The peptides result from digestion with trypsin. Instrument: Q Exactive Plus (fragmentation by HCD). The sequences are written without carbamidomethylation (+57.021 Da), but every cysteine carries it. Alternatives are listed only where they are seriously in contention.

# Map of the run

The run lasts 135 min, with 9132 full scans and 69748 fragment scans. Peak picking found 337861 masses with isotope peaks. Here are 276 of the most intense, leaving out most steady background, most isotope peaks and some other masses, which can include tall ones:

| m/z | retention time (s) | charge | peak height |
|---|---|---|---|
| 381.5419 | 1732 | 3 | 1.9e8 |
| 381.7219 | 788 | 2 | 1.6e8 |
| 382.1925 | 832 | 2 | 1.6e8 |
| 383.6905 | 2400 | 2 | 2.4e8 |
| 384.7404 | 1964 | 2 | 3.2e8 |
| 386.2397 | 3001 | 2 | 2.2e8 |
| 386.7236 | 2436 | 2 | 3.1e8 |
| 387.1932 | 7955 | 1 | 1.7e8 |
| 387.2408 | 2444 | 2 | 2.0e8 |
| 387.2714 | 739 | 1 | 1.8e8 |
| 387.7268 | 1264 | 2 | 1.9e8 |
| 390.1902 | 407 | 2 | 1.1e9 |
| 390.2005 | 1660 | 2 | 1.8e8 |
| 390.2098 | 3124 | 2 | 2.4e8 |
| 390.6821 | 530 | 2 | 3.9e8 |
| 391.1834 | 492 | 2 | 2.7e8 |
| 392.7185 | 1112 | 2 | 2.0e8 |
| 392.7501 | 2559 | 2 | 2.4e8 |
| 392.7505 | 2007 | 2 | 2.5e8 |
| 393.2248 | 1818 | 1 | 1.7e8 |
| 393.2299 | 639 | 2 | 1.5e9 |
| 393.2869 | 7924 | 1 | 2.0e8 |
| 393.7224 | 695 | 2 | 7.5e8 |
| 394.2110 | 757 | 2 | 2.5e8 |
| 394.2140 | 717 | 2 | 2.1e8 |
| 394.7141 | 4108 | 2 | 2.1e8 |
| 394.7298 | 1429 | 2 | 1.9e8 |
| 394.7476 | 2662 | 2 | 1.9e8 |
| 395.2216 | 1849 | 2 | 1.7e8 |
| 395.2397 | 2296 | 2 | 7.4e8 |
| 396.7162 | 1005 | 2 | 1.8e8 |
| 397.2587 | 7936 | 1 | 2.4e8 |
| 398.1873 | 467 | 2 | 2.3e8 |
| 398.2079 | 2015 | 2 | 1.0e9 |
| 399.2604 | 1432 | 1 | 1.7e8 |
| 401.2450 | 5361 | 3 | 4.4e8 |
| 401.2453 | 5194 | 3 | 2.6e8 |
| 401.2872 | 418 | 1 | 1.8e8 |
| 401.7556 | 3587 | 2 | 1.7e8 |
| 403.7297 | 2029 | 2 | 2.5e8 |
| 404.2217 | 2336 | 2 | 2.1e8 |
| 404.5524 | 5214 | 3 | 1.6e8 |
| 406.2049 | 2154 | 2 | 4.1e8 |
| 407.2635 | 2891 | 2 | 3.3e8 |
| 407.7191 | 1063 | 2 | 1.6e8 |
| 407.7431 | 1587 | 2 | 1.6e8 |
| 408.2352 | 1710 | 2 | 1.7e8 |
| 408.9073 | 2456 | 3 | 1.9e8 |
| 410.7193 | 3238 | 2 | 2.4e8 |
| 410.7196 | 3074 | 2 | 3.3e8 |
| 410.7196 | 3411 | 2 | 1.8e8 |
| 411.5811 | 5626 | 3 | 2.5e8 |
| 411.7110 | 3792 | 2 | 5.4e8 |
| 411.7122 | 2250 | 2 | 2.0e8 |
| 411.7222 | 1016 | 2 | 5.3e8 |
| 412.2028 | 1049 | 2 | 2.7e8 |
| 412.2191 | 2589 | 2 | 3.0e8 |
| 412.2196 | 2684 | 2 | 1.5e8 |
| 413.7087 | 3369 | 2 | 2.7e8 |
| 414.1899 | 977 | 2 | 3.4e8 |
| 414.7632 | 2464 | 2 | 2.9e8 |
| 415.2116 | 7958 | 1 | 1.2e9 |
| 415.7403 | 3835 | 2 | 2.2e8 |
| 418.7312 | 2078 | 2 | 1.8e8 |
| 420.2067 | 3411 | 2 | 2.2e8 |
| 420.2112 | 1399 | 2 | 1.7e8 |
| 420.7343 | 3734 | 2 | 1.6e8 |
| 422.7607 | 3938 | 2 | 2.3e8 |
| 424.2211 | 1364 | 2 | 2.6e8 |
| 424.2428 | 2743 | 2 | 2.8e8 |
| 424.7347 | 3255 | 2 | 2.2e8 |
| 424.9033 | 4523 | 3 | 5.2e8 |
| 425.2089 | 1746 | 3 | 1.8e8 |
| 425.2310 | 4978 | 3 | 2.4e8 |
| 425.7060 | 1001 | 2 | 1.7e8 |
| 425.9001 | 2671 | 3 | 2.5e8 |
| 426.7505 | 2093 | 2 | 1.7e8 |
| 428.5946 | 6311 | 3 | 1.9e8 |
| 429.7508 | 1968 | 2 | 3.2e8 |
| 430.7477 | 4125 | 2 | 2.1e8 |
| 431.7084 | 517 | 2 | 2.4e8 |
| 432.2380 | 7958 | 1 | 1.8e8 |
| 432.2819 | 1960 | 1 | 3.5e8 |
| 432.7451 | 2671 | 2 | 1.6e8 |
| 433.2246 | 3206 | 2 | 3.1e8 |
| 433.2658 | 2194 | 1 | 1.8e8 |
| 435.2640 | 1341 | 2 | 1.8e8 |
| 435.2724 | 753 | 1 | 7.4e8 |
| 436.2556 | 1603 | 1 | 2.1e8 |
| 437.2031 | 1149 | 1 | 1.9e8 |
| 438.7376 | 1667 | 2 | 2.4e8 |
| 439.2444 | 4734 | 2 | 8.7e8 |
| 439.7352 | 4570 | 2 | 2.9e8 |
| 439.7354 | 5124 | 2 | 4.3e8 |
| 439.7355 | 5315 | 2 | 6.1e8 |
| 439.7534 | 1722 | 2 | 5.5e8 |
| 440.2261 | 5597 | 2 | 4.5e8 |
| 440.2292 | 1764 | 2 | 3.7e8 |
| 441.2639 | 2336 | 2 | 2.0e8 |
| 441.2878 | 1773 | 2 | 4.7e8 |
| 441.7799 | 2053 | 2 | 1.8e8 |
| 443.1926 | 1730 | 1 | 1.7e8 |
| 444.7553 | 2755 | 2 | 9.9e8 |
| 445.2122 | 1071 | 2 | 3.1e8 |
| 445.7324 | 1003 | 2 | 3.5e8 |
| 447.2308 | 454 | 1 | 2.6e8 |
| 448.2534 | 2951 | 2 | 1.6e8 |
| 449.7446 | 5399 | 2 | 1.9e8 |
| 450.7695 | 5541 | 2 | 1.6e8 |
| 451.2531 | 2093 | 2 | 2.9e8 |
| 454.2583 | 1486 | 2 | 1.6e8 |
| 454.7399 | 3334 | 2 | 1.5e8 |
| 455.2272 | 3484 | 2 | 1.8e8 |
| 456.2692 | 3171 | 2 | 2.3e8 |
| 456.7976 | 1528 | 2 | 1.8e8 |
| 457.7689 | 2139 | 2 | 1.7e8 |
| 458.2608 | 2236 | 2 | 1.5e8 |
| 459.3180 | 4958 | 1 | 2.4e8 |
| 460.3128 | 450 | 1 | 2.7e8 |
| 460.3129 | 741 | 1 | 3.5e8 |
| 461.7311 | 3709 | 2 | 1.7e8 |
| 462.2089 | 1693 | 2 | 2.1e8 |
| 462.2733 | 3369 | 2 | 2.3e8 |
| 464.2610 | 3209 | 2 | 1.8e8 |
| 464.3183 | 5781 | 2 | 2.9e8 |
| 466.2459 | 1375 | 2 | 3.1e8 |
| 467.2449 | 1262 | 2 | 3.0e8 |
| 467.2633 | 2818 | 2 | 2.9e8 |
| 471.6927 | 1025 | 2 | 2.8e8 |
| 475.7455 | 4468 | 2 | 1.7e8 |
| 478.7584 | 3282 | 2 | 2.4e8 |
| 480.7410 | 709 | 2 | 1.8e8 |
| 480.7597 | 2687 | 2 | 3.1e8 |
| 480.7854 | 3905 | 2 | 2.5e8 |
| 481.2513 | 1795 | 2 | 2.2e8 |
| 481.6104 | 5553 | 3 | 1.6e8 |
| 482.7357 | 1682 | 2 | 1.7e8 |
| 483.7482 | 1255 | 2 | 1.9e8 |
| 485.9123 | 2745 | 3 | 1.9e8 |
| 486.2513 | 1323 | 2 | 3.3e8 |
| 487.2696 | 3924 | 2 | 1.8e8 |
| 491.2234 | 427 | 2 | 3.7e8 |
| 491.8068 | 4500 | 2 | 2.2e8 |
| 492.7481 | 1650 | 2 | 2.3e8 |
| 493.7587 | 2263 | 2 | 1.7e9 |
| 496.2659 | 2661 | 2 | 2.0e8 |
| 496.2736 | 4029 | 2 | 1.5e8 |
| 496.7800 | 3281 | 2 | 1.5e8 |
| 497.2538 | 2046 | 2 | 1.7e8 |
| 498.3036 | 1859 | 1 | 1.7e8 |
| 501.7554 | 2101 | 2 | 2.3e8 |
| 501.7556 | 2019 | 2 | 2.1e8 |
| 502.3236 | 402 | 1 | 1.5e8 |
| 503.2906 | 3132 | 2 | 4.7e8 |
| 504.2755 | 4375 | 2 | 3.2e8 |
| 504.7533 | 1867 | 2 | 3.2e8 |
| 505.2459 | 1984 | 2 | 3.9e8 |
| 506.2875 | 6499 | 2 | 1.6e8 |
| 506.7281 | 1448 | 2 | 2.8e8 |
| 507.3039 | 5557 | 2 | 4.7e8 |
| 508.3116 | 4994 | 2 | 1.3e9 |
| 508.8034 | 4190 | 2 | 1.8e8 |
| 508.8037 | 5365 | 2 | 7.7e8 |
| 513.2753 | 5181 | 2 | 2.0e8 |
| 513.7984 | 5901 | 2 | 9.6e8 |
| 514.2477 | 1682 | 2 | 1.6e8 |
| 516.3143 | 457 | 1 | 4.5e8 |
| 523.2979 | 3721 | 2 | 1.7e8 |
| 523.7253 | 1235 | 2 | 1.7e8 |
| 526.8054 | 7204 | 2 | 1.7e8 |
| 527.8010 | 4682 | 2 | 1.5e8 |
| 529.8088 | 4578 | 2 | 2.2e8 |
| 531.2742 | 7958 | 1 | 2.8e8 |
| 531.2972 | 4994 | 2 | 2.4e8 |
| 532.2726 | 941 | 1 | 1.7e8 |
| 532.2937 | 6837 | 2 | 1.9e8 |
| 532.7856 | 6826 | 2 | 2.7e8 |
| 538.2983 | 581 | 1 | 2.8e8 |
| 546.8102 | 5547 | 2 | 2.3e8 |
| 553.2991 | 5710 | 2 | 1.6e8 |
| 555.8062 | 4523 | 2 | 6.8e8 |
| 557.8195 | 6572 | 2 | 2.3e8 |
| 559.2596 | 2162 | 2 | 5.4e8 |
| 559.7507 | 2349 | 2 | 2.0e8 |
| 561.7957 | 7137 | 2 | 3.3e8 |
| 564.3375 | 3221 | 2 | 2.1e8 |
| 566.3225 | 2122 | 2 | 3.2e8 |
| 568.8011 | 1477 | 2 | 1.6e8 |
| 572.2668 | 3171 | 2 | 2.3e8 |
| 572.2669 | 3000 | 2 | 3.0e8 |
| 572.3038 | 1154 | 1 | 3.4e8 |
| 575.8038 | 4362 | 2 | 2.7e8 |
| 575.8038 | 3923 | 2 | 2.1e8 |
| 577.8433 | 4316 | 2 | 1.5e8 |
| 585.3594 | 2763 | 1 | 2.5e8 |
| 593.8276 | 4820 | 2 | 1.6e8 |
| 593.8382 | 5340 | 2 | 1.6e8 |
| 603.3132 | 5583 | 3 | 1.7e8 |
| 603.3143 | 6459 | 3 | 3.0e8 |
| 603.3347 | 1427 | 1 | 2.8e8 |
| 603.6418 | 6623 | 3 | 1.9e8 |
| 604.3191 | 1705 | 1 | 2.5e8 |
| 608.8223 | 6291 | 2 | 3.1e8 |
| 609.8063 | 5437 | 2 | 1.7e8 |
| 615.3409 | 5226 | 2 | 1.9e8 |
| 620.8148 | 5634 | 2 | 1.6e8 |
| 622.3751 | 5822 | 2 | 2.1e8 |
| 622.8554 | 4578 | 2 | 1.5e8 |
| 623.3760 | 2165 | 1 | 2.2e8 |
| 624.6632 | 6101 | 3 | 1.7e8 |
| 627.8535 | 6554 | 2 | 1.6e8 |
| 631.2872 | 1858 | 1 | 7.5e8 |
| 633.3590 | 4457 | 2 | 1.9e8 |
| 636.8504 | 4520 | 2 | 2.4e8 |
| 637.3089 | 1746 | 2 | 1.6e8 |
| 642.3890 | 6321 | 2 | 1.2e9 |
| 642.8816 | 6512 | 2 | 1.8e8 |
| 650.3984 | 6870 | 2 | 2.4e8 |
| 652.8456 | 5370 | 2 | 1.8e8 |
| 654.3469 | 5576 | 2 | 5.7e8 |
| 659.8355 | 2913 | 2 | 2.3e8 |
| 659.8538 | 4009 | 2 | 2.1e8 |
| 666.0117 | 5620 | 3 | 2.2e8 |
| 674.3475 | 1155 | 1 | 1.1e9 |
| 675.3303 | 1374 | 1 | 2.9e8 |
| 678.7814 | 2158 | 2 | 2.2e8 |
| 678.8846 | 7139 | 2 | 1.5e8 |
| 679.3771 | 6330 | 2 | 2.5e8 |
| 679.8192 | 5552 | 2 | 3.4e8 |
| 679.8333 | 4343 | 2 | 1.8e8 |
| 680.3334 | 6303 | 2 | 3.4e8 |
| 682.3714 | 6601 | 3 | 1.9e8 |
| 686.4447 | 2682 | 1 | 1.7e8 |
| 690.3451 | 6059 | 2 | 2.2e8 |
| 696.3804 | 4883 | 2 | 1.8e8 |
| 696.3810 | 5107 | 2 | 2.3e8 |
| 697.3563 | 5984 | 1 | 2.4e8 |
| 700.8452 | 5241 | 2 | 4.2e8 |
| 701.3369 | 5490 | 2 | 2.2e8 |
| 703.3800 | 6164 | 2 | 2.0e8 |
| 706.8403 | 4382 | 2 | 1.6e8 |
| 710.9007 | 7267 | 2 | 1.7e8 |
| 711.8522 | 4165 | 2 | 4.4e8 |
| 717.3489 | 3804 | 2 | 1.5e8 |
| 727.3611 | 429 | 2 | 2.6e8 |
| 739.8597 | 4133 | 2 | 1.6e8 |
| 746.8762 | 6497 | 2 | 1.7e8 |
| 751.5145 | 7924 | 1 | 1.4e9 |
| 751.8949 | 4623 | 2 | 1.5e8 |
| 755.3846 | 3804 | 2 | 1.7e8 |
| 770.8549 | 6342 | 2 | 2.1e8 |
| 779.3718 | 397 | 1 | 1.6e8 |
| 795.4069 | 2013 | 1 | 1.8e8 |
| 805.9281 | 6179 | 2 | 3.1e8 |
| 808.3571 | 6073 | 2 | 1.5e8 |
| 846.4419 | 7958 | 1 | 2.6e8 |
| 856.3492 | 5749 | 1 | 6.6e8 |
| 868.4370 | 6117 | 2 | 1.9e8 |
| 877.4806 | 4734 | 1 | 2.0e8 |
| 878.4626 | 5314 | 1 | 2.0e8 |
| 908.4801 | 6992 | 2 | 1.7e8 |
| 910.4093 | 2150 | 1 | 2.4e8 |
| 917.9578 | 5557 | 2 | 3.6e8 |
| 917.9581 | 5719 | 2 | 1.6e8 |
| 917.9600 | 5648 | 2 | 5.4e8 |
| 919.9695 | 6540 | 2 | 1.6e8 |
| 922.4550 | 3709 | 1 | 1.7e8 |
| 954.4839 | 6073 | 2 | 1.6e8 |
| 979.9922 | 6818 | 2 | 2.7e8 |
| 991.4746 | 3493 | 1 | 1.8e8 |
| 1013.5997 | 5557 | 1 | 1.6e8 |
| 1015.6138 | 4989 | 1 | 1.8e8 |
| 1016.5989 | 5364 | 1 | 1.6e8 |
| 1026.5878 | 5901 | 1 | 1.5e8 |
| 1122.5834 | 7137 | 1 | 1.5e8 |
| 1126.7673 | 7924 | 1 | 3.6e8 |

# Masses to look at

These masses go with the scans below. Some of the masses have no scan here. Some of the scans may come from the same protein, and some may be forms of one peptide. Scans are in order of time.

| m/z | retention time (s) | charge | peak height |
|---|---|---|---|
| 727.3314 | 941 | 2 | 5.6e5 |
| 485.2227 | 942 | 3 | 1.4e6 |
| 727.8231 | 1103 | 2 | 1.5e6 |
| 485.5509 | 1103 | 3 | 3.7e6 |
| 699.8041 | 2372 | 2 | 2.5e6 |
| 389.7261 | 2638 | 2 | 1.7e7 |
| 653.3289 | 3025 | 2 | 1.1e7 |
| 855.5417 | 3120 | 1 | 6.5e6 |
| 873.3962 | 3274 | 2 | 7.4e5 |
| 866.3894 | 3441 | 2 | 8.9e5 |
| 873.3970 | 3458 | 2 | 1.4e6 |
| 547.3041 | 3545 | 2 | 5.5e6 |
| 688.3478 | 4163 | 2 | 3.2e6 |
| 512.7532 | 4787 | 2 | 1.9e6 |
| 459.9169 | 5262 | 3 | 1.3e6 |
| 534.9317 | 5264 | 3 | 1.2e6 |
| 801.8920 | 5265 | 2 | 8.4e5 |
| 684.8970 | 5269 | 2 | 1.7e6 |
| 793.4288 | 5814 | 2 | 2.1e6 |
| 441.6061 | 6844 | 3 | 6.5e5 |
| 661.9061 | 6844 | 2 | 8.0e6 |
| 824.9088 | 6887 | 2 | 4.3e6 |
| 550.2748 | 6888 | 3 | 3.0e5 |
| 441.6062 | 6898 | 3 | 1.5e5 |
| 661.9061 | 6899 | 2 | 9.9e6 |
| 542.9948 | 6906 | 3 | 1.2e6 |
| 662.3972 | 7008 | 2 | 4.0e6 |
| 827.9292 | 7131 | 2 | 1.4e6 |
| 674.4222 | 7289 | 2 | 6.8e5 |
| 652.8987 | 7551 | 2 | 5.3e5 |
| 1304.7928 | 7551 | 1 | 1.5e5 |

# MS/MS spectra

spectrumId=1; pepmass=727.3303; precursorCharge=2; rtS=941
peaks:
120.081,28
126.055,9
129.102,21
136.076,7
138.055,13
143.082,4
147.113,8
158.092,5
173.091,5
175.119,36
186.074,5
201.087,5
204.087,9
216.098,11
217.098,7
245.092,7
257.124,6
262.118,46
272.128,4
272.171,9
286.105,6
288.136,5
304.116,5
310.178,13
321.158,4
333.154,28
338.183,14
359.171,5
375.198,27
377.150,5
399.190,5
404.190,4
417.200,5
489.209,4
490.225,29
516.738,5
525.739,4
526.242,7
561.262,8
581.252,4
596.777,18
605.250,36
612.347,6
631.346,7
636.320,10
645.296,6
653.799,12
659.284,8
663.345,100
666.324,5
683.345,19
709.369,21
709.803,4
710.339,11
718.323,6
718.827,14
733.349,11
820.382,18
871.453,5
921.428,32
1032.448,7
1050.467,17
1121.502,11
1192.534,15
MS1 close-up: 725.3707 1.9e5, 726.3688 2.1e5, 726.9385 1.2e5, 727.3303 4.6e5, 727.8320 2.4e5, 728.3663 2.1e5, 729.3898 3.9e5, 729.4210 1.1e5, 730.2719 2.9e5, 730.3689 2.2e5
Ions assigned: {"y1": 175.119, "y3": 375.198, "y4": 490.225, "y5": 605.250, "y6": 733.349, "y7": 820.382, "y8": 921.428, "y9": 1050.467, "y9^2+": 525.739, "y10": 1121.502, "y10^2+": 561.262, "y11": 1192.534, "y11^2+": 596.777, "y12^2+": 653.799, "b2": 262.118, "b3": 333.154, "b4": 404.190, "y1-NH3": 158.092, "y9-H2O": 1032.448, "y9-H2O^2+": 516.738, "b2-NH3": 245.092, "precursor-H2O^2+": 718.323, "precursor-NH3^2+": 718.827, "AA internal": 143.082, "AE-CO internal": 173.091, "AE internal": 201.087, "NAA internal": 257.124, "immonium F": 120.081}
Peptide matches: {"FNAAETSKDDAER": "99%"}

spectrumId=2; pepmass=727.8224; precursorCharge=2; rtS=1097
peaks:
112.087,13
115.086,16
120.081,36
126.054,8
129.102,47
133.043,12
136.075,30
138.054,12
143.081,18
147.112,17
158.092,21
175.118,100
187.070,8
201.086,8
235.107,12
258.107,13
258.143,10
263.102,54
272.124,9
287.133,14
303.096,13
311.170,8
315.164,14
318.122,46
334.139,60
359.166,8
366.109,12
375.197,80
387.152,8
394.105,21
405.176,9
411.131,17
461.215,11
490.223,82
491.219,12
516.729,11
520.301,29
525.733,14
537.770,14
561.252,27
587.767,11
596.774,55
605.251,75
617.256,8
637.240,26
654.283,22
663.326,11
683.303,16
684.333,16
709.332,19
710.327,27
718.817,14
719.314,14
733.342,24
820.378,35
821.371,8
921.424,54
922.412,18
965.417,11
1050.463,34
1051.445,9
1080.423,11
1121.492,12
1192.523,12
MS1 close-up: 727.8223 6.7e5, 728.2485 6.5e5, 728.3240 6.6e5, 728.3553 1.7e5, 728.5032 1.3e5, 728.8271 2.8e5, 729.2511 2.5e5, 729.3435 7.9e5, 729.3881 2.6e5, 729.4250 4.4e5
Relative to scan 1, the neutral mass is about 0.98 Da heavier. Recurring here: scan 1's y7, y8, y9, y9^2+, y10, y10^2+, y11 and y11^2+. Shifted by that mass, divided by the ion's charge: scan 1's b2 to 263.102, b3 to 334.139, b4 to 405.176, y12^2+ to 654.283.
Ions assigned: {"y1": 175.118, "y3": 375.197, "y4": 490.223, "y5": 605.251, "y6": 733.342, "y7": 820.378, "y8": 921.424, "y8^2+": 461.215, "y9": 1050.463, "y9^2+": 525.733, "y10": 1121.492, "y10^2+": 561.252, "y11": 1192.523, "y11^2+": 596.774, "y12^2+": 654.283, "b2": 263.102, "b3": 334.139, "b4": 405.176, "b9": 965.417, "y1-NH3": 158.092, "y2-NH3": 287.133, "y9-H2O^2+": 516.729, "y11-H2O^2+": 587.767, "b6-H2O": 617.256, "a2": 235.107, "precursor-H2O^2+": 718.817, "precursor-NH3^2+": 719.314, "AA-CO internal": 115.086, "AA internal": 143.081, "N(deam)A internal": 187.070, "AE internal": 201.086, "N(deam)AA internal": 258.107, "AAE internal": 272.124, "N(deam)AAE internal": 387.152, "immonium R-NH3": 112.087, "immonium F": 120.081}
Peptide matches: {"FN(deam)AAETSKDDAER": "99%"}

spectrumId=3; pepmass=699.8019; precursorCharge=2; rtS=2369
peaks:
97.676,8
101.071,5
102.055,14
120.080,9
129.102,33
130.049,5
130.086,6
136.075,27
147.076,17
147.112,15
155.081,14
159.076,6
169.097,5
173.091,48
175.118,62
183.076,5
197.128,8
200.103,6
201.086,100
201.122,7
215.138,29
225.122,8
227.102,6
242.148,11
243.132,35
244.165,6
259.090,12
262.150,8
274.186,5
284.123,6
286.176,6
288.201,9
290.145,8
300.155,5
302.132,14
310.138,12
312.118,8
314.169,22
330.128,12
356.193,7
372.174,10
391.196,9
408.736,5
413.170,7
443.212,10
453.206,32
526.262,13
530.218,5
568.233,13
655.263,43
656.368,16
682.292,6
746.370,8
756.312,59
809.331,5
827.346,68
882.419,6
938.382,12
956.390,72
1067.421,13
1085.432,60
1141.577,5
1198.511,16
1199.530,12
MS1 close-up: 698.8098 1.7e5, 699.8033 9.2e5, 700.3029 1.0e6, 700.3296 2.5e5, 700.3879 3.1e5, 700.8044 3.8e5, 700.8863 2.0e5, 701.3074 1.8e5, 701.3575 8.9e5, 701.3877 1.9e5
Ions assigned: {"y1": 175.118, "y2": 290.145, "y3": 453.206, "y4": 568.233, "y5": 655.263, "y6": 756.312, "y7": 827.346, "y8": 956.390, "y9": 1085.432, "y10": 1198.511, "b2": 201.086, "b3": 314.169, "b4": 443.212, "y7-H2O": 809.331, "y8-H2O": 938.382, "y9-H2O": 1067.421, "b2-H2O": 183.076, "a2": 173.091, "a3": 286.176, "Q(deam)I-CO internal": 215.138, "Q(deam)I internal": 243.132, "EE internal": 259.090, "EAT-H2O internal": 284.123, "EAT internal": 302.132, "EEA-H2O internal": 312.118, "EEA internal": 330.128, "Q(deam)IE internal": 372.174, "immonium E": 102.055, "immonium Y": 136.075}
Peptide matches: {"AQ(deam)IEEATSDYDR": "98%"}

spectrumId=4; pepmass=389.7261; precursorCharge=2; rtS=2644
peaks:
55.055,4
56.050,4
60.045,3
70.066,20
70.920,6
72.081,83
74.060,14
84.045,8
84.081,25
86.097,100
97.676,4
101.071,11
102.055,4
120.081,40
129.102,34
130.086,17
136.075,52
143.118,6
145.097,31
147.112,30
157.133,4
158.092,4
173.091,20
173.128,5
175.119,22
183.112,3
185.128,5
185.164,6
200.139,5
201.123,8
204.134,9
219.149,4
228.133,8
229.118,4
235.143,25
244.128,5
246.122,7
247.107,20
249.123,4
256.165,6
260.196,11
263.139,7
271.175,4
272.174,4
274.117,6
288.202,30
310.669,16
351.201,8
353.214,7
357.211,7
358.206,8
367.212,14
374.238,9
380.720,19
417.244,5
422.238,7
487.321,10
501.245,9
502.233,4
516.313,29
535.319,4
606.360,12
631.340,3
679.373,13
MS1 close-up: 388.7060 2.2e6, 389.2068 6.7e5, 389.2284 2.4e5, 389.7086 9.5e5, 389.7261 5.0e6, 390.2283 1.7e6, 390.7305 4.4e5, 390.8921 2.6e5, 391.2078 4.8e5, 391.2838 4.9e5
Ions assigned: {"y1": 147.112, "y2": 204.134, "y3": 351.201, "y4": 422.238, "y5": 535.319, "y6": 606.360, "b2": 173.091, "b3": 244.128, "b4": 357.211, "y1-H2O": 129.102, "y1-NH3": 130.086, "a1": 74.060, "a2": 145.097, "precursor-H2O^2+": 380.720, "AAL internal": 256.165, "immonium K-NH3": 84.081, "immonium L/I": 86.097, "immonium F": 120.081}
Peptide matches: {"TAALAFGK": "99%"}

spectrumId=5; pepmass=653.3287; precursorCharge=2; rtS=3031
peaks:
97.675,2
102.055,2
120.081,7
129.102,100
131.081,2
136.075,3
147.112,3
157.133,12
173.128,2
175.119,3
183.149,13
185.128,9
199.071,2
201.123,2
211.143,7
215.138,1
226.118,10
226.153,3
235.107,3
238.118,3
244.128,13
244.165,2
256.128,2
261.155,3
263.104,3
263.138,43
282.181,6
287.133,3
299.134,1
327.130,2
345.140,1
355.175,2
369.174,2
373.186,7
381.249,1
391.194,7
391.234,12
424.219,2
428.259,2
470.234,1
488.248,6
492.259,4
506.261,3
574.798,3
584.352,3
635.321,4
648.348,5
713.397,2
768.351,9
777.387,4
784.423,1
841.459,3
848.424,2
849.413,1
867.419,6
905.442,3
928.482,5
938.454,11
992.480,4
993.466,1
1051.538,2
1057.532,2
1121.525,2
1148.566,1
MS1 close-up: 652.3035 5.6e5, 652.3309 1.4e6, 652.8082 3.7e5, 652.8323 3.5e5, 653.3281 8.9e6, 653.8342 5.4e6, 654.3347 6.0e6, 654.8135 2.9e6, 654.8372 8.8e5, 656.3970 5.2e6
Ions assigned: {"y1": 175.119, "y4": 492.259, "y6": 648.348, "y7": 777.387, "y8": 848.424, "y9": 905.442, "y10": 992.480, "y11": 1121.525, "b2": 185.128, "y4-CH4SO": 428.259, "y6-CH4SO": 584.352, "y7-CH4SO": 713.397, "y10-CH4SO": 928.482, "a2": 157.133, "immonium E": 102.055}
Peptide matches: {"ALESGAEGVGLM(ox)R": "90%"}

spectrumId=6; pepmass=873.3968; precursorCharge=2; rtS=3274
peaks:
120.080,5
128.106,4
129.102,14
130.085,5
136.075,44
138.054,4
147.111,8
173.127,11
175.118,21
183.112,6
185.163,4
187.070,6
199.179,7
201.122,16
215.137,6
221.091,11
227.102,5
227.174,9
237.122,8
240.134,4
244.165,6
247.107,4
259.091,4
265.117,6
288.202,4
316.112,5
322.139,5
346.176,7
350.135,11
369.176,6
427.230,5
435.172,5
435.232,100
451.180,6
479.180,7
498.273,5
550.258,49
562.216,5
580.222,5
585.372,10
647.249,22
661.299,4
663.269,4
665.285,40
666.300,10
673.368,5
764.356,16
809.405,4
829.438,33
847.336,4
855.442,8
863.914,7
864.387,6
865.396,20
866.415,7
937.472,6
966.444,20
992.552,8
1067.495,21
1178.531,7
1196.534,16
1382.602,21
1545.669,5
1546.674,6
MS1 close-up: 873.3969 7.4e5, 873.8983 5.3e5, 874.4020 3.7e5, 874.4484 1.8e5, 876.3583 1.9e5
Ions assigned: -
Peptide matches: unassigned

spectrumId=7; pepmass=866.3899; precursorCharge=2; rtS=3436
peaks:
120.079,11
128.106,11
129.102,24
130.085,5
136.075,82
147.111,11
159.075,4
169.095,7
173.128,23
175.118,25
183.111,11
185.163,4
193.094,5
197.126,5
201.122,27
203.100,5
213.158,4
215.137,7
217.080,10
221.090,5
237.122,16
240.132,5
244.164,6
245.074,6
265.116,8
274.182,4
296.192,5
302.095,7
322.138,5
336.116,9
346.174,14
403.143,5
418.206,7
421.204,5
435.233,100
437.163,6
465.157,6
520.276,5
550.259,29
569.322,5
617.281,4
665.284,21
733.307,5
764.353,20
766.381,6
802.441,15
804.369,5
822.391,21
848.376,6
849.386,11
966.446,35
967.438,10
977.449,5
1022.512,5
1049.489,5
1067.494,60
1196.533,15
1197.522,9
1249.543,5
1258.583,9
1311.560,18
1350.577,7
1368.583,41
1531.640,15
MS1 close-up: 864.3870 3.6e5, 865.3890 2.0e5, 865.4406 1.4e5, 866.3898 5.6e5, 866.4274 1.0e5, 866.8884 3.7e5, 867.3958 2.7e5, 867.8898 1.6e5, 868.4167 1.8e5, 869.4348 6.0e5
Ions assigned: {"y1": 175.118, "y3": 435.233, "y4": 550.259, "y6": 764.353, "y8": 966.446, "y10": 1196.533, "y11": 1311.560, "y12": 1368.583, "y13": 1531.640, "b2": 201.122, "b4": 421.204, "b10": 1067.494, "y3-NH3": 418.206, "y7-NH3": 848.376, "y12-H2O": 1350.577, "b2-H2O": 183.111, "b3-H2O": 346.174, "a2": 173.128, "YG-CO internal": 193.094, "TT internal": 203.100, "DE-CO internal": 217.080, "YG internal": 221.090, "TY-CO internal": 237.122, "DE internal": 245.074, "TY internal": 265.116, "GDE internal": 302.095, "TYG internal": 322.138, "YGD internal": 336.116, "GDET internal": 403.143, "TYGD internal": 437.163, "YGDE internal": 465.157, "immonium Y": 136.075}
Peptide matches: {"VTYGDETTTVDDPYR": "99%"}

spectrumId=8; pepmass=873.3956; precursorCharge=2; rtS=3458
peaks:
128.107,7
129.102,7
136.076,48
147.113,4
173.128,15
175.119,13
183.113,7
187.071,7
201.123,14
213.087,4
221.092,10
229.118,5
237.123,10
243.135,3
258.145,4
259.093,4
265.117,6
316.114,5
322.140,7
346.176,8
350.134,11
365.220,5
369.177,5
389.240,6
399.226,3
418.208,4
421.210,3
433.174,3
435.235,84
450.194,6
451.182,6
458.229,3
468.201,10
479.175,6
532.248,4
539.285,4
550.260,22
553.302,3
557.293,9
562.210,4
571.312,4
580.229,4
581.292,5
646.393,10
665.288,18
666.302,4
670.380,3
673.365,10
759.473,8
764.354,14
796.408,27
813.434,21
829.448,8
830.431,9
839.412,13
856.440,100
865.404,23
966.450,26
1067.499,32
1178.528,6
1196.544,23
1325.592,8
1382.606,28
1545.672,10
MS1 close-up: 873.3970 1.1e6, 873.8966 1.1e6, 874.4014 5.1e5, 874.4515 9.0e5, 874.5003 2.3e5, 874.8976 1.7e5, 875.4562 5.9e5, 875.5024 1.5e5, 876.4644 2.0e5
Ions assigned: -
Peptide matches: no peptide assigned

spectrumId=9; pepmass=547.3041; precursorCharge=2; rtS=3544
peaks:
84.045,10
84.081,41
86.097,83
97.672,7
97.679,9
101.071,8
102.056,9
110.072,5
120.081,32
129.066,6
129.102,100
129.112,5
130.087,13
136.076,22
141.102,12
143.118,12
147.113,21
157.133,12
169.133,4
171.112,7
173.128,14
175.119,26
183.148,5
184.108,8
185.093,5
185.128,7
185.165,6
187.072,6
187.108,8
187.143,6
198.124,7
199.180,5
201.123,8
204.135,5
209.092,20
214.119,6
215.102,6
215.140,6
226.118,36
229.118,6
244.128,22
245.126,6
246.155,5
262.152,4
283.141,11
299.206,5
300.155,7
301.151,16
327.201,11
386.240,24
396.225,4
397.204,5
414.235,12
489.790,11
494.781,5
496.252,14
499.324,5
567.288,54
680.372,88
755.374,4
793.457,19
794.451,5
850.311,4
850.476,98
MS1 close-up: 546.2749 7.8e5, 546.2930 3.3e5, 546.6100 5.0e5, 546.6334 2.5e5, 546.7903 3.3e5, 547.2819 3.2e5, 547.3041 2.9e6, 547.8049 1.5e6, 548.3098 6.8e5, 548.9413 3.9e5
Ions assigned: {"y1": 175.119, "y2": 262.152, "y4": 496.252, "y5": 567.288, "y6": 680.372, "y7": 793.457, "y8": 850.476, "y9^2+": 489.790, "b2": 244.128, "b3": 301.151, "b4": 414.235, "y2-NH3": 245.126, "b2-H2O": 226.118, "b3-H2O": 283.141, "b4-H2O": 396.225, "b4-NH3": 397.204, "a4": 386.240, "GI-CO internal": 143.118, "IA-CO internal": 157.133, "GI internal": 171.112, "IA internal": 185.128, "KGI internal": 299.206, "immonium K-NH3": 84.081, "immonium L/I": 86.097, "immonium F": 120.081, "immonium R": 129.112}
Peptide matches: {"N(deam)KGIIASFSR": "99%"}

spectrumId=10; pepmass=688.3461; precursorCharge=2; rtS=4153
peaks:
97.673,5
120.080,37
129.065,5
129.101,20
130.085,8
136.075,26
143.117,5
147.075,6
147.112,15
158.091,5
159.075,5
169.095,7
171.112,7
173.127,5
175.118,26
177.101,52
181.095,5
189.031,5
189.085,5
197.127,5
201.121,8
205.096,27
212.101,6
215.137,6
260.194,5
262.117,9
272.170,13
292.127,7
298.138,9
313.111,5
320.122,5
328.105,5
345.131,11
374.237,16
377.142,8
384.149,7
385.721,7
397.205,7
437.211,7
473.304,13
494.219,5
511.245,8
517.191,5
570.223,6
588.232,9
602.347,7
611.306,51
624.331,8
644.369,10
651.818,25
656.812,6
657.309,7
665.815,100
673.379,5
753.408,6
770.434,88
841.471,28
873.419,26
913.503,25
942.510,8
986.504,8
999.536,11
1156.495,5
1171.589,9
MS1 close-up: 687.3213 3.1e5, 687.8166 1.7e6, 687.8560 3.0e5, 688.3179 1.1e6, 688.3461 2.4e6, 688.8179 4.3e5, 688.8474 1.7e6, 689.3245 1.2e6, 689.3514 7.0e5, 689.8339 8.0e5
Ions assigned: {"y1": 147.112, "y2": 260.194, "y3": 374.237, "y4": 473.304, "y5": 602.347, "y6": 673.379, "y7": 770.434, "y7^2+": 385.721, "y8": 841.471, "y9": 942.510, "y10": 999.536, "y12": 1171.589, "b2": 205.096, "b3": 262.117, "b4": 377.142, "y1-H2O": 129.101, "y1-NH3": 130.085, "y7-NH3": 753.408, "b7-H2O": 588.232, "a2": 177.101, "GT internal": 159.075, "AP internal": 169.095, "PAE internal": 298.138, "FGD internal": 320.122, "PAEV internal": 397.205, "PAEVN internal": 511.245, "PAEVNL internal": 624.331, "immonium F": 120.080}
Peptide matches: {"GFGDGTAPAEVNLK": "99%"}

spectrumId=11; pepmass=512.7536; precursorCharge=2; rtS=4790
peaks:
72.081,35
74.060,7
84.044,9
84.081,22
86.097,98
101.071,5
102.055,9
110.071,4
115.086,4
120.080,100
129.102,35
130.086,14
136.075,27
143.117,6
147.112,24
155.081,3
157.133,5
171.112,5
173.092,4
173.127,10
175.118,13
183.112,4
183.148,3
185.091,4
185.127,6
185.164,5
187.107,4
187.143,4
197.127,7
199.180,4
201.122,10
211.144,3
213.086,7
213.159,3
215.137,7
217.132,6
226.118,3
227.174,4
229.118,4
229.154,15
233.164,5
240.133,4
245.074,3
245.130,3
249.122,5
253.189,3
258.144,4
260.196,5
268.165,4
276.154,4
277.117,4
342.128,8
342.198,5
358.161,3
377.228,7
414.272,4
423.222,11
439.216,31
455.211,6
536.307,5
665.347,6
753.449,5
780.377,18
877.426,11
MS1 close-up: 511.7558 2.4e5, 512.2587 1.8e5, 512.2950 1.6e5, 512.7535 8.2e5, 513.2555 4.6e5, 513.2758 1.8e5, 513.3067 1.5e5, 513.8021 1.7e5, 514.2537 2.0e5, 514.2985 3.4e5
Ions assigned: {"y1": 147.112, "y2": 276.154, "y3": 423.222, "y4": 536.307, "y5": 665.347, "y6": 780.377, "y7": 877.426, "y7^2+": 439.216, "b2": 245.130, "y1-H2O": 129.102, "y1-NH3": 130.086, "y2-H2O": 258.144, "a2": 217.132, "PD-CO internal": 185.091, "PD internal": 213.086, "DE internal": 245.074, "FE-CO internal": 249.122, "FE internal": 277.117, "PDE internal": 342.128, "DEI internal": 358.161, "PDEI internal": 455.211, "immonium E-H2O": 84.044, "immonium K-NH3": 84.081, "immonium L/I": 86.097, "immonium E": 102.055, "immonium F": 120.080}
Peptide matches: {"FPDEIFEK": "99%"}

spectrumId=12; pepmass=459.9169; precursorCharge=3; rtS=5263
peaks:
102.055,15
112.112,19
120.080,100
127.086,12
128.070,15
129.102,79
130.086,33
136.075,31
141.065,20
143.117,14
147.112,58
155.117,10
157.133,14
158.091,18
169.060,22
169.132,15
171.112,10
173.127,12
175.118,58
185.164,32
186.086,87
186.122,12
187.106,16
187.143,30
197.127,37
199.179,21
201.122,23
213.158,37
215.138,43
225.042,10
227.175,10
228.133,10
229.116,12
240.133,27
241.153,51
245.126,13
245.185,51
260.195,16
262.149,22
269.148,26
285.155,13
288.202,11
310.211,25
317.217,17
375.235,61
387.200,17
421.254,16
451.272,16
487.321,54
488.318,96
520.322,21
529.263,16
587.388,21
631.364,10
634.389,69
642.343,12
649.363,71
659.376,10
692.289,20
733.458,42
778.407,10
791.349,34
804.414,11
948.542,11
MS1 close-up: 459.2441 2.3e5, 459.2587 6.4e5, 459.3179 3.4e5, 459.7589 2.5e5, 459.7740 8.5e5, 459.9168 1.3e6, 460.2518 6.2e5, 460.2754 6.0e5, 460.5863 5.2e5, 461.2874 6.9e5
Ions assigned: {"y1": 175.118, "y2": 262.149, "y3": 375.235, "y4": 488.318, "y5": 587.388, "y8": 948.542, "b6": 692.289, "b7": 791.349, "y1-NH3": 158.091, "y2-NH3": 245.126, "b2-H2O": 169.060, "immonium F": 120.080}
Peptide matches: {"ADDKFDVVILSR": "99%"}

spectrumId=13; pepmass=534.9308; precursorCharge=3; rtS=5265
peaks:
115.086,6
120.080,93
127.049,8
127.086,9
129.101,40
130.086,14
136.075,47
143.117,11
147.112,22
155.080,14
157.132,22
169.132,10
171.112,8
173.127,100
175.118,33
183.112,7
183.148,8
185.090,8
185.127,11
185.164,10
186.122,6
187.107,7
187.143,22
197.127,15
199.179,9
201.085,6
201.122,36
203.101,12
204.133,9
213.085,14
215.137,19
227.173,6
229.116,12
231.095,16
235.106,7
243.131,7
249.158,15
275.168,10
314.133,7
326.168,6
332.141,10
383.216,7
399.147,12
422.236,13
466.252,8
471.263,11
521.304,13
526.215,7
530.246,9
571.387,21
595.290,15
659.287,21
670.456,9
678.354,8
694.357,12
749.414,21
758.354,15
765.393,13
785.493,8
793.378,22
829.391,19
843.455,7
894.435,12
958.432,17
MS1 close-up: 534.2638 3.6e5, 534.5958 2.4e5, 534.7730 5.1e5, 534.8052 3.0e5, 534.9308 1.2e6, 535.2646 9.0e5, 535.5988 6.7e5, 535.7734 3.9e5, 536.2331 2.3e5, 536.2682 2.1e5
Ions assigned: {"y1": 175.118, "y4": 530.246, "y5": 659.287, "y6": 758.354, "y7": 829.391, "y8": 958.432, "b2": 201.122, "y5-CH4SO": 595.290, "y6-CH4SO": 694.357, "y7-CH4SO": 765.393, "y8-CH4SO": 894.435, "b2-H2O": 183.112, "a2": 173.127, "TET-H2O internal": 314.133, "TET internal": 332.141}
Peptide matches: {"SLTETLEAVEM(ox)AHR": "99%"}

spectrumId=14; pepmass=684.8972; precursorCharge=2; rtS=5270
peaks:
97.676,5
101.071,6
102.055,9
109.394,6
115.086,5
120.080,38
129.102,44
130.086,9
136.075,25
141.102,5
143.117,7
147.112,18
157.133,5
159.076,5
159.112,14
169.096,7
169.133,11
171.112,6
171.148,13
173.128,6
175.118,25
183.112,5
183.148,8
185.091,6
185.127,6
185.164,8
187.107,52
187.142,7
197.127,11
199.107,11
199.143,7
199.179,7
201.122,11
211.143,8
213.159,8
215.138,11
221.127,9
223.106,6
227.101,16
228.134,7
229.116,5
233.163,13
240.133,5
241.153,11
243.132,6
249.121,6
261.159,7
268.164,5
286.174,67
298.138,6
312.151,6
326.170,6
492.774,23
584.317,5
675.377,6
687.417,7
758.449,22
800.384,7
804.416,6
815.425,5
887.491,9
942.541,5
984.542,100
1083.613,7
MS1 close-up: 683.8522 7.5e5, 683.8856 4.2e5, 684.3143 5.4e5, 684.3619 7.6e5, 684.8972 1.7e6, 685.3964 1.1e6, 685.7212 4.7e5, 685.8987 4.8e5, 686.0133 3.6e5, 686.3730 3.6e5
Ions assigned: {"y1": 175.118, "y6": 687.417, "y7": 758.449, "y8": 887.491, "y9": 984.542, "y9^2+": 492.774, "y10": 1083.613, "b2": 187.107, "b3": 286.174, "b2-H2O": 169.096, "b3-H2O": 268.164, "a2": 159.112, "GT internal": 159.076, "VP-CO internal": 169.133, "VV-CO internal": 171.148, "TL-CO internal": 187.142, "VP internal": 197.127, "PE-CO internal": 199.107, "VV internal": 199.143, "TL internal": 215.138, "PE internal": 227.101, "PEA internal": 298.138, "VPE internal": 326.170, "immonium Q": 101.071, "immonium E": 102.055}
Peptide matches: {"SVVVPEAGTLQIR": "99%"}

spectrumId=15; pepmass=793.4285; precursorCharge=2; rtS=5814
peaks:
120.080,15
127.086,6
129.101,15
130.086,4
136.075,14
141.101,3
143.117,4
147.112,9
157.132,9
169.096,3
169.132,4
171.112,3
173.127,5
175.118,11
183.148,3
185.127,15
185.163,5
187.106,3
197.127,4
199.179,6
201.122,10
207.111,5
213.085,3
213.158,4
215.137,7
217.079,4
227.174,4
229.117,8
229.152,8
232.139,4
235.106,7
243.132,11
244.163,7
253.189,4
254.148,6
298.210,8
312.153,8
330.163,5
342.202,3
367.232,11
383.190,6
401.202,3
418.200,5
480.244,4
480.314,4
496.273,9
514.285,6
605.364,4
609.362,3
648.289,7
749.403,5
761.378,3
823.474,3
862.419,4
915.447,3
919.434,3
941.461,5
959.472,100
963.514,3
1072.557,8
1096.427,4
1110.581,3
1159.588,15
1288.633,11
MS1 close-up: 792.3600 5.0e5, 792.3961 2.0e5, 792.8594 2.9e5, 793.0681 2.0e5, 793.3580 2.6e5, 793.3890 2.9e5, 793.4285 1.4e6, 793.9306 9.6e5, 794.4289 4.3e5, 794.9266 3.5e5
Ions assigned: {"y1": 175.118, "y2": 232.139, "y4": 418.200, "y6": 648.289, "y7": 761.378, "y8": 862.419, "y9": 959.472, "y9^2+": 480.244, "y10": 1072.557, "y11": 1159.588, "y12": 1288.633, "b2": 185.127, "b3": 298.210, "b5": 514.285, "y9-H2O": 941.461, "b5-H2O": 496.273, "b6-H2O": 609.362, "a2": 157.132, "SL-CO internal": 173.127, "TI-H2O internal": 197.127, "LI-CO internal": 199.179, "SL internal": 201.122, "TI internal": 215.137, "ES internal": 217.079, "LI internal": 227.174, "IE internal": 243.132, "IES-H2O internal": 312.153, "IES internal": 330.163, "ITEG internal": 401.202}
Peptide matches: {"ALIESLPTITEGEGR": "99%"}

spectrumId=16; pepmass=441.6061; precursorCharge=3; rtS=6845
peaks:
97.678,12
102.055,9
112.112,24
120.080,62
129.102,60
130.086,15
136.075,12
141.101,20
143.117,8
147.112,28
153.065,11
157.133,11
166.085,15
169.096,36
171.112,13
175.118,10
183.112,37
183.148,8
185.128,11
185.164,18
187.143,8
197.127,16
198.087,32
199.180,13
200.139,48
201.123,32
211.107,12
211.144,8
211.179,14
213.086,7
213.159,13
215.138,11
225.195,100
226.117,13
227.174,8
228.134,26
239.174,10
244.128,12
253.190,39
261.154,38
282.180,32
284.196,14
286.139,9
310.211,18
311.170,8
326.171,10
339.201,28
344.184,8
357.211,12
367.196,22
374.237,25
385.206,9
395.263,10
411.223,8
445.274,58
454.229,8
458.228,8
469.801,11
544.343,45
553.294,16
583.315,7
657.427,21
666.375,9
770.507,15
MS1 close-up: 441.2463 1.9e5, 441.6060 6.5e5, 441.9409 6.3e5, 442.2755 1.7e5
Ions assigned: {"y1": 147.112, "y2": 261.154, "y3": 374.237, "y4": 445.274, "y5": 544.343, "y6": 657.427, "y7": 770.507, "y9^2+": 469.801, "b3": 286.139, "b4": 385.206, "b6": 553.294, "b7": 666.375, "y1-H2O": 129.102, "y1-NH3": 130.086, "y2-NH3": 244.128, "y3-NH3": 357.211, "b2-H2O": 211.107, "b4-H2O": 367.196, "a1": 102.055, "a2": 201.123, "PAL internal": 282.180, "LVA internal": 284.196, "PALL internal": 395.263}
Peptide matches: {"Q(deam)VGVPALLVALNK": "95%"}

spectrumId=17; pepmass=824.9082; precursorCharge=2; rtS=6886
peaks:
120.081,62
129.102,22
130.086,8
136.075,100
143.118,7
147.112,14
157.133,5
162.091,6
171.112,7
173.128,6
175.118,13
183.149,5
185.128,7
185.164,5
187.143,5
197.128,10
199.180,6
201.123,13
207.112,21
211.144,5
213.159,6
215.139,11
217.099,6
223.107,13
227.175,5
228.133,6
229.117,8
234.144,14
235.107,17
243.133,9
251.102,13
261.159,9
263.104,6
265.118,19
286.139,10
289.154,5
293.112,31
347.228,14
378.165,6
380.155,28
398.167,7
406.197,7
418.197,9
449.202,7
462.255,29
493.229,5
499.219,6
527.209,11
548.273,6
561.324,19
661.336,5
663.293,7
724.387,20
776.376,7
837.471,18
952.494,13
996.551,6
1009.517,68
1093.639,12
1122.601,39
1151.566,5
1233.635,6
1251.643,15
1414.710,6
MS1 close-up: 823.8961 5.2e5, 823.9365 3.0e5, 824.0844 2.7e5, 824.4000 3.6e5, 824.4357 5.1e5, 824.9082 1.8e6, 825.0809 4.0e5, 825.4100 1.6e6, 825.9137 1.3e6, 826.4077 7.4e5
Ions assigned: {"y1": 147.112, "y2": 234.144, "y3": 347.228, "y4": 462.255, "y5": 561.324, "y6": 724.387, "y7": 837.471, "y8": 952.494, "y9": 1009.517, "y10": 1122.601, "y11": 1251.643, "y12": 1414.710, "b2": 235.107, "b3": 398.167, "b4": 527.209, "y1-H2O": 129.102, "y1-NH3": 130.086, "y11-H2O": 1233.635, "b2-H2O": 217.099, "b3-H2O": 380.155, "a2": 207.112, "a4": 499.219, "LG-CO internal": 143.118, "LG internal": 171.112, "LS-CO internal": 173.128, "LS internal": 201.123, "EL-CO internal": 215.139, "SY-CO internal": 223.107, "DL internal": 229.117, "EL internal": 243.133, "SY internal": 251.102, "YE-CO internal": 265.118, "LGD internal": 286.139, "YE internal": 293.112, "YVD internal": 378.165, "YEL internal": 406.197, "GDLY internal": 449.202, "SYEL internal": 493.229, "immonium F": 120.081, "immonium Y": 136.075}
Peptide matches: {"FSYELGDLYVDLSK": "99%"}

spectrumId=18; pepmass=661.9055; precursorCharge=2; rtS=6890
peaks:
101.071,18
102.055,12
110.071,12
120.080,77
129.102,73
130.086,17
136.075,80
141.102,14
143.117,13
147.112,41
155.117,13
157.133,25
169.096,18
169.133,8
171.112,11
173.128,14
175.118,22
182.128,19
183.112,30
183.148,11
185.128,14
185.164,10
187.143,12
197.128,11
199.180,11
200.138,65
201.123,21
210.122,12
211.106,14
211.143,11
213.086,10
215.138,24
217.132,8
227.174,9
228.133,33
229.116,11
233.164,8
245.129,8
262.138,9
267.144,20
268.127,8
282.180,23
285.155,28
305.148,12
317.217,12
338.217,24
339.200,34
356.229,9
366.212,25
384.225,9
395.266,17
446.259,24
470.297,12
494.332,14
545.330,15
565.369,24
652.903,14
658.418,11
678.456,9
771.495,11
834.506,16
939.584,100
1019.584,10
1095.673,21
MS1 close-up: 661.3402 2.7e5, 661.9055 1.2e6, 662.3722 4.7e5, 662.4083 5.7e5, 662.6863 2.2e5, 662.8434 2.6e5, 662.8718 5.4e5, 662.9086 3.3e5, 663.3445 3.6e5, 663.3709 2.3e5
Ions assigned: {"y1": 147.112, "y2": 262.138, "y4": 446.259, "y5": 545.330, "y6": 658.418, "y7": 771.495, "y9": 939.584, "y9^2+": 470.297, "y11": 1095.673, "b2": 228.133, "b3": 285.155, "b4": 384.225, "y1-H2O": 129.102, "y1-NH3": 130.086, "b2-H2O": 210.122, "b2-NH3": 211.106, "b3-H2O": 267.144, "b3-NH3": 268.127, "b4-H2O": 366.212, "a1": 101.071, "a2": 200.138, "a4": 356.229, "precursor-H2O^2+": 652.903, "PAL internal": 282.180, "PALL internal": 395.266, "PALLV internal": 494.332, "PALLVA internal": 565.369}
Peptide matches: {"QVGVPALLVALN(deam)K": "99%"}

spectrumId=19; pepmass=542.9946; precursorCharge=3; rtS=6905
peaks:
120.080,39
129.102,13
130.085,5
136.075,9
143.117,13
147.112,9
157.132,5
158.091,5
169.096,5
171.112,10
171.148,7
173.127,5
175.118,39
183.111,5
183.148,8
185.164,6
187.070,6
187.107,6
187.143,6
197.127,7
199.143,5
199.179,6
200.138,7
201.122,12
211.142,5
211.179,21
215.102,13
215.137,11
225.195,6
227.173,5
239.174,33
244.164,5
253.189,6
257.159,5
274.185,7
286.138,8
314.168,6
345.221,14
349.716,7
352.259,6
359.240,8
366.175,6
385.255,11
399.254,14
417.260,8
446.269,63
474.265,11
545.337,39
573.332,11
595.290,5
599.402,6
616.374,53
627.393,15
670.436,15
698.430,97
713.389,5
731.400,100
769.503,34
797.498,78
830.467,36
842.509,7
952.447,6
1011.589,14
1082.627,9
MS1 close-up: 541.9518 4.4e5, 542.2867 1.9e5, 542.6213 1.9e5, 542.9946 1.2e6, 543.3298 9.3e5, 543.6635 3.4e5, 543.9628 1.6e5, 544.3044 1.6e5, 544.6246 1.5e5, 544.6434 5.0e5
Ions assigned: {"y1": 175.118, "y2": 274.185, "y3": 345.221, "y4": 446.269, "y5": 545.337, "y6": 616.374, "y7": 731.400, "y8": 830.467, "b3": 417.260, "b5": 627.393, "b6": 698.430, "b6^2+": 349.716, "b7": 797.498, "b7^2+": 399.254, "b9": 1011.589, "b10": 1082.627, "y1-NH3": 158.091, "y2-NH3": 257.159, "y7-H2O": 713.389, "a5": 599.402, "a6": 670.436, "a7": 769.503, "AV-CO internal": 143.117, "AV internal": 171.112, "VV-CO internal": 171.148, "VT-CO internal": 173.127, "VT-H2O internal": 183.111, "PL-CO internal": 183.148, "DA internal": 187.070, "VD-CO internal": 187.107, "VV internal": 199.143, "VT internal": 201.122, "PL internal": 211.142, "VD internal": 215.102, "VDA internal": 286.138, "VVD internal": 314.168, "immonium F": 120.080}
Peptide matches: {"LRFPLAVVDAVTAVR": "99%"}

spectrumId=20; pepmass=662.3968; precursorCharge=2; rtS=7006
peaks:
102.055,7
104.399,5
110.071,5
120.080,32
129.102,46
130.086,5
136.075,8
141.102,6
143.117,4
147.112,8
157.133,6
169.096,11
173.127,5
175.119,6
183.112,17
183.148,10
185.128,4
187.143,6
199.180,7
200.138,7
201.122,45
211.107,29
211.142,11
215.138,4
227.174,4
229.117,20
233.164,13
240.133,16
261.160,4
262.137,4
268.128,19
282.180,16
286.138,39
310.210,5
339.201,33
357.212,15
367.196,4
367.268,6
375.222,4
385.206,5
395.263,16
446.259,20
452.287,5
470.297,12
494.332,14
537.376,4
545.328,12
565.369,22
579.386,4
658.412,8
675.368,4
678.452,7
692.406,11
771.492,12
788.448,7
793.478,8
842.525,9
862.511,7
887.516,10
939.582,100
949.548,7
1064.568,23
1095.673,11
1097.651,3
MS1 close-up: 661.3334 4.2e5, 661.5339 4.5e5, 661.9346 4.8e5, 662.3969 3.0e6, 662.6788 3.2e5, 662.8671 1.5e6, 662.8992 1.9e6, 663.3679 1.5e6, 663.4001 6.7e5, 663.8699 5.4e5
Relative to scan 16, this peptide measures about 0.98 Da heavier. Shared peaks include that scan's b3, b4 and y1. Shifted by that mass: scan 16's y2 to 262.137, y3 to 375.222, y4 to 446.259, y5 to 545.328, y6 to 658.412.
Ions assigned: {"y1": 147.112, "y2": 262.137, "y3": 375.222, "y4": 446.259, "y5": 545.328, "y6": 658.412, "y7": 771.492, "y8": 842.525, "y9": 939.582, "y9^2+": 470.297, "y11": 1095.673, "b2": 229.117, "b3": 286.138, "b4": 385.206, "y1-H2O": 129.102, "y1-NH3": 130.086, "y3-H2O": 357.212, "b2-H2O": 211.107, "b3-H2O": 268.128, "b4-H2O": 367.196, "a1": 102.055, "a2": 201.122, "PA-CO internal": 141.102, "AL-CO internal": 157.133, "PA internal": 169.096, "AL internal": 185.128, "LL-CO internal": 199.180, "LL internal": 227.174, "PAL internal": 282.180, "PALL internal": 395.263, "PALLV internal": 494.332, "PALLVA internal": 565.369}
Peptide matches: {"Q(deam)VGVPALLVALN(deam)K": "99%"}

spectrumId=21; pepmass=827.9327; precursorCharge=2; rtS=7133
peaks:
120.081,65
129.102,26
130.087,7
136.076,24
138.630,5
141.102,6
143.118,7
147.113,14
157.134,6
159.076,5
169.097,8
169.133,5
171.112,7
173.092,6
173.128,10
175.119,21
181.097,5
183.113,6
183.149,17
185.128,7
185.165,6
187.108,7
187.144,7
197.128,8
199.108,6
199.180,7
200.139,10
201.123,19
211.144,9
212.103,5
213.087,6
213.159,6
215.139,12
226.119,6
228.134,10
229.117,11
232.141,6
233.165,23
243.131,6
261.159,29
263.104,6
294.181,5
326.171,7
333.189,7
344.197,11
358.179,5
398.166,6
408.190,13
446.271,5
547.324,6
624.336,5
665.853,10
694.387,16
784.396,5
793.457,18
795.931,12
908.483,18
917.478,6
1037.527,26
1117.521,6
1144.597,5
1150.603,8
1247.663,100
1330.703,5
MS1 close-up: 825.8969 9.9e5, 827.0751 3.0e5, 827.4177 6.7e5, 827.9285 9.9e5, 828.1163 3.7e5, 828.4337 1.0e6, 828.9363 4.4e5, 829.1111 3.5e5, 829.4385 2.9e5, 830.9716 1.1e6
Ions assigned: {"y1": 175.119, "y2": 232.141, "y3": 333.189, "y4": 446.271, "y5": 547.324, "y6": 694.387, "y7": 793.457, "y8": 908.483, "y9": 1037.527, "y10": 1150.603, "y11": 1247.663, "y11^2+": 624.336, "b2": 261.159, "y12-CH4SO": 1330.703, "b3-CH4SO": 344.197, "a2": 233.165, "precursor-CH4SO^2+": 795.931, "TG internal": 159.076, "PI-CO internal": 183.149, "TI-CO internal": 187.144, "TI-H2O internal": 197.128, "PI internal": 211.144, "TI internal": 215.139, "LM(ox)P internal": 358.179, "immonium F": 120.081}
Peptide matches: {"FLM(ox)PIEDVFTITGR": "99%"}

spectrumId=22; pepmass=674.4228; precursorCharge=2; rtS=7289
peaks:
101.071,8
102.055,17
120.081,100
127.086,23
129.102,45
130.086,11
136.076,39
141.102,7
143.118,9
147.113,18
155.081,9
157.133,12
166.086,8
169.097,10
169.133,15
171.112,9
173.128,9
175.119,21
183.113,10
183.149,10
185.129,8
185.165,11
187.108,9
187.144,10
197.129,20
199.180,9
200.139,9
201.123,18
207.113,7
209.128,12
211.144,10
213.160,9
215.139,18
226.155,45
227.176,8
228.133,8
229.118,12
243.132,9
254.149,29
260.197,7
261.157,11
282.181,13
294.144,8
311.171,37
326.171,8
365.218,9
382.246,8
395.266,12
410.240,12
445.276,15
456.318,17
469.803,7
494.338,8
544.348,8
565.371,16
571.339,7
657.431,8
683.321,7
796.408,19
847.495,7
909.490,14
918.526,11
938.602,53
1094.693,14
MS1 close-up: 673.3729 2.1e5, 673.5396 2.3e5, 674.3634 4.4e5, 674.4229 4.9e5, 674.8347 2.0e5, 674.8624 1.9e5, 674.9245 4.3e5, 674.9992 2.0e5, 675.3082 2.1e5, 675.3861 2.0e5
Relative to scan 16, this peptide measures about 25.03 Da heavier. Recurring here: that scan's y1, y2, y4, y5, y6 and y9^2+. Moved by the same mass: that scan's b3 to 311.171, b4 to 410.240.
Ions assigned: {"y1": 147.113, "y2": 261.157, "y4": 445.276, "y5": 544.348, "y6": 657.431, "y9": 938.602, "y9^2+": 469.803, "y11": 1094.693, "b1": 155.081, "b2": 254.149, "b3": 311.171, "b4": 410.240, "y1-H2O": 129.102, "y1-NH3": 130.086, "b3-NH3": 294.144, "a1": 127.086, "a2": 226.155, "a4": 382.246, "PAL internal": 282.181, "PALL internal": 395.266, "PALLVA internal": 565.371, "immonium Q": 101.071}
Peptide matches: {"(+26)-QVGVPALLVALNK": "90%"}

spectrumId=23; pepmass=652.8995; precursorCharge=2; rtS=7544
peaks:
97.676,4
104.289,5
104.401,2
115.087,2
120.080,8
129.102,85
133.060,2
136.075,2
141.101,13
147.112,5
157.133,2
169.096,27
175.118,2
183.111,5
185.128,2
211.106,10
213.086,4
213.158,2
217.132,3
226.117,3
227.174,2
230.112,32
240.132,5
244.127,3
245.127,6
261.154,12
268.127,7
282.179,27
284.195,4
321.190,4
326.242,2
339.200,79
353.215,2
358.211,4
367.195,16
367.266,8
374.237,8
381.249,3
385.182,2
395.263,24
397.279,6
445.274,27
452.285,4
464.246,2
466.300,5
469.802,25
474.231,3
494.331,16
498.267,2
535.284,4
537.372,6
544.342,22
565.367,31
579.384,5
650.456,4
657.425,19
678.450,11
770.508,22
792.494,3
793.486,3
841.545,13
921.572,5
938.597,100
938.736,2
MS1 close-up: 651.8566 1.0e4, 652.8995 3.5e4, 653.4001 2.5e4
Compared with scan 16, this peptide measures about 18.01 Da lighter. Recurring here: scan 16's y1, y2, y3, y4, y5, y6, y7 and y9^2+. Shifted by that mass: that scan's b3 to 268.127, b4 to 367.195, b6 to 535.284.
Ions assigned: {"y1": 147.112, "y2": 261.154, "y3": 374.237, "y4": 445.274, "y5": 544.342, "y6": 657.425, "y7": 770.508, "y8": 841.545, "y9": 938.597, "y9^2+": 469.802, "b2": 211.106, "b3": 268.127, "b4": 367.195, "b5": 464.246, "b6": 535.284, "y1-H2O": 129.102, "y2-NH3": 244.127, "y9-NH3": 921.572, "a2": 183.111, "a3": 240.132, "a4": 339.200, "PAL internal": 282.179, "LVA internal": 284.195, "LLV internal": 326.242, "VGVP internal": 353.215, "VPAL internal": 381.249, "PALL internal": 395.263, "ALLV internal": 397.279, "PALLV internal": 494.331, "PALLVA internal": 565.367}
Peptide matches: {"(pyro)-QVGVPALLVALNK": "99%"}

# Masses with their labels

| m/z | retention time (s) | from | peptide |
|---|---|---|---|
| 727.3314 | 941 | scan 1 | FNAAETSKDDAER |
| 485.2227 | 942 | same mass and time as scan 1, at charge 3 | FNAAETSKDDAER |
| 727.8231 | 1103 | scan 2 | FN(deam)AAETSKDDAER |
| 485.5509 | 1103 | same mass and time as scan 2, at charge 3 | FN(deam)AAETSKDDAER |
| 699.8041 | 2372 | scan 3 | AQ(deam)IEEATSDYDR |
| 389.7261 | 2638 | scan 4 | TAALAFGK |
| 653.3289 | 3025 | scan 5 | ALESGAEGVGLM(ox)R |
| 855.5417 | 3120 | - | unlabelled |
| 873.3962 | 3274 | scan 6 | unlabelled |
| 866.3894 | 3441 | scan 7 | VTYGDETTTVDDPYR |
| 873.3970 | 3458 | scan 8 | unlabelled |
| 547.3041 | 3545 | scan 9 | N(deam)KGIIASFSR |
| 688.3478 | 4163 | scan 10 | GFGDGTAPAEVNLK |
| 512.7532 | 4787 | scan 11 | FPDEIFEK |
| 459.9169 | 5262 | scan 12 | ADDKFDVVILSR |
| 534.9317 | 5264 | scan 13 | SLTETLEAVEM(ox)AHR |
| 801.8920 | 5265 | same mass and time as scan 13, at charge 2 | SLTETLEAVEM(ox)AHR |
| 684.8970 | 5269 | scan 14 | SVVVPEAGTLQIR |
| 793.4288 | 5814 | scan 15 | ALIESLPTITEGEGR |
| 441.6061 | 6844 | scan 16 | Q(deam)VGVPALLVALNK |
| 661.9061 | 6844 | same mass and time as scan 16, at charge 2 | Q(deam)VGVPALLVALNK |
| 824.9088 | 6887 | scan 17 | FSYELGDLYVDLSK |
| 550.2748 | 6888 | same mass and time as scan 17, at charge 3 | FSYELGDLYVDLSK |
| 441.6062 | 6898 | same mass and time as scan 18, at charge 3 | QVGVPALLVALN(deam)K |
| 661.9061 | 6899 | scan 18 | QVGVPALLVALN(deam)K |
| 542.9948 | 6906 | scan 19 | LRFPLAVVDAVTAVR |
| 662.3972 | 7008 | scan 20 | Q(deam)VGVPALLVALN(deam)K |
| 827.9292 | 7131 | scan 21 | FLM(ox)PIEDVFTITGR |
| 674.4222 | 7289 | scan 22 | (+26)-QVGVPALLVALNK |
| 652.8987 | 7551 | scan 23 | (pyro)-QVGVPALLVALNK |
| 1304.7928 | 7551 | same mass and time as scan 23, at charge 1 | (pyro)-QVGVPALLVALNK |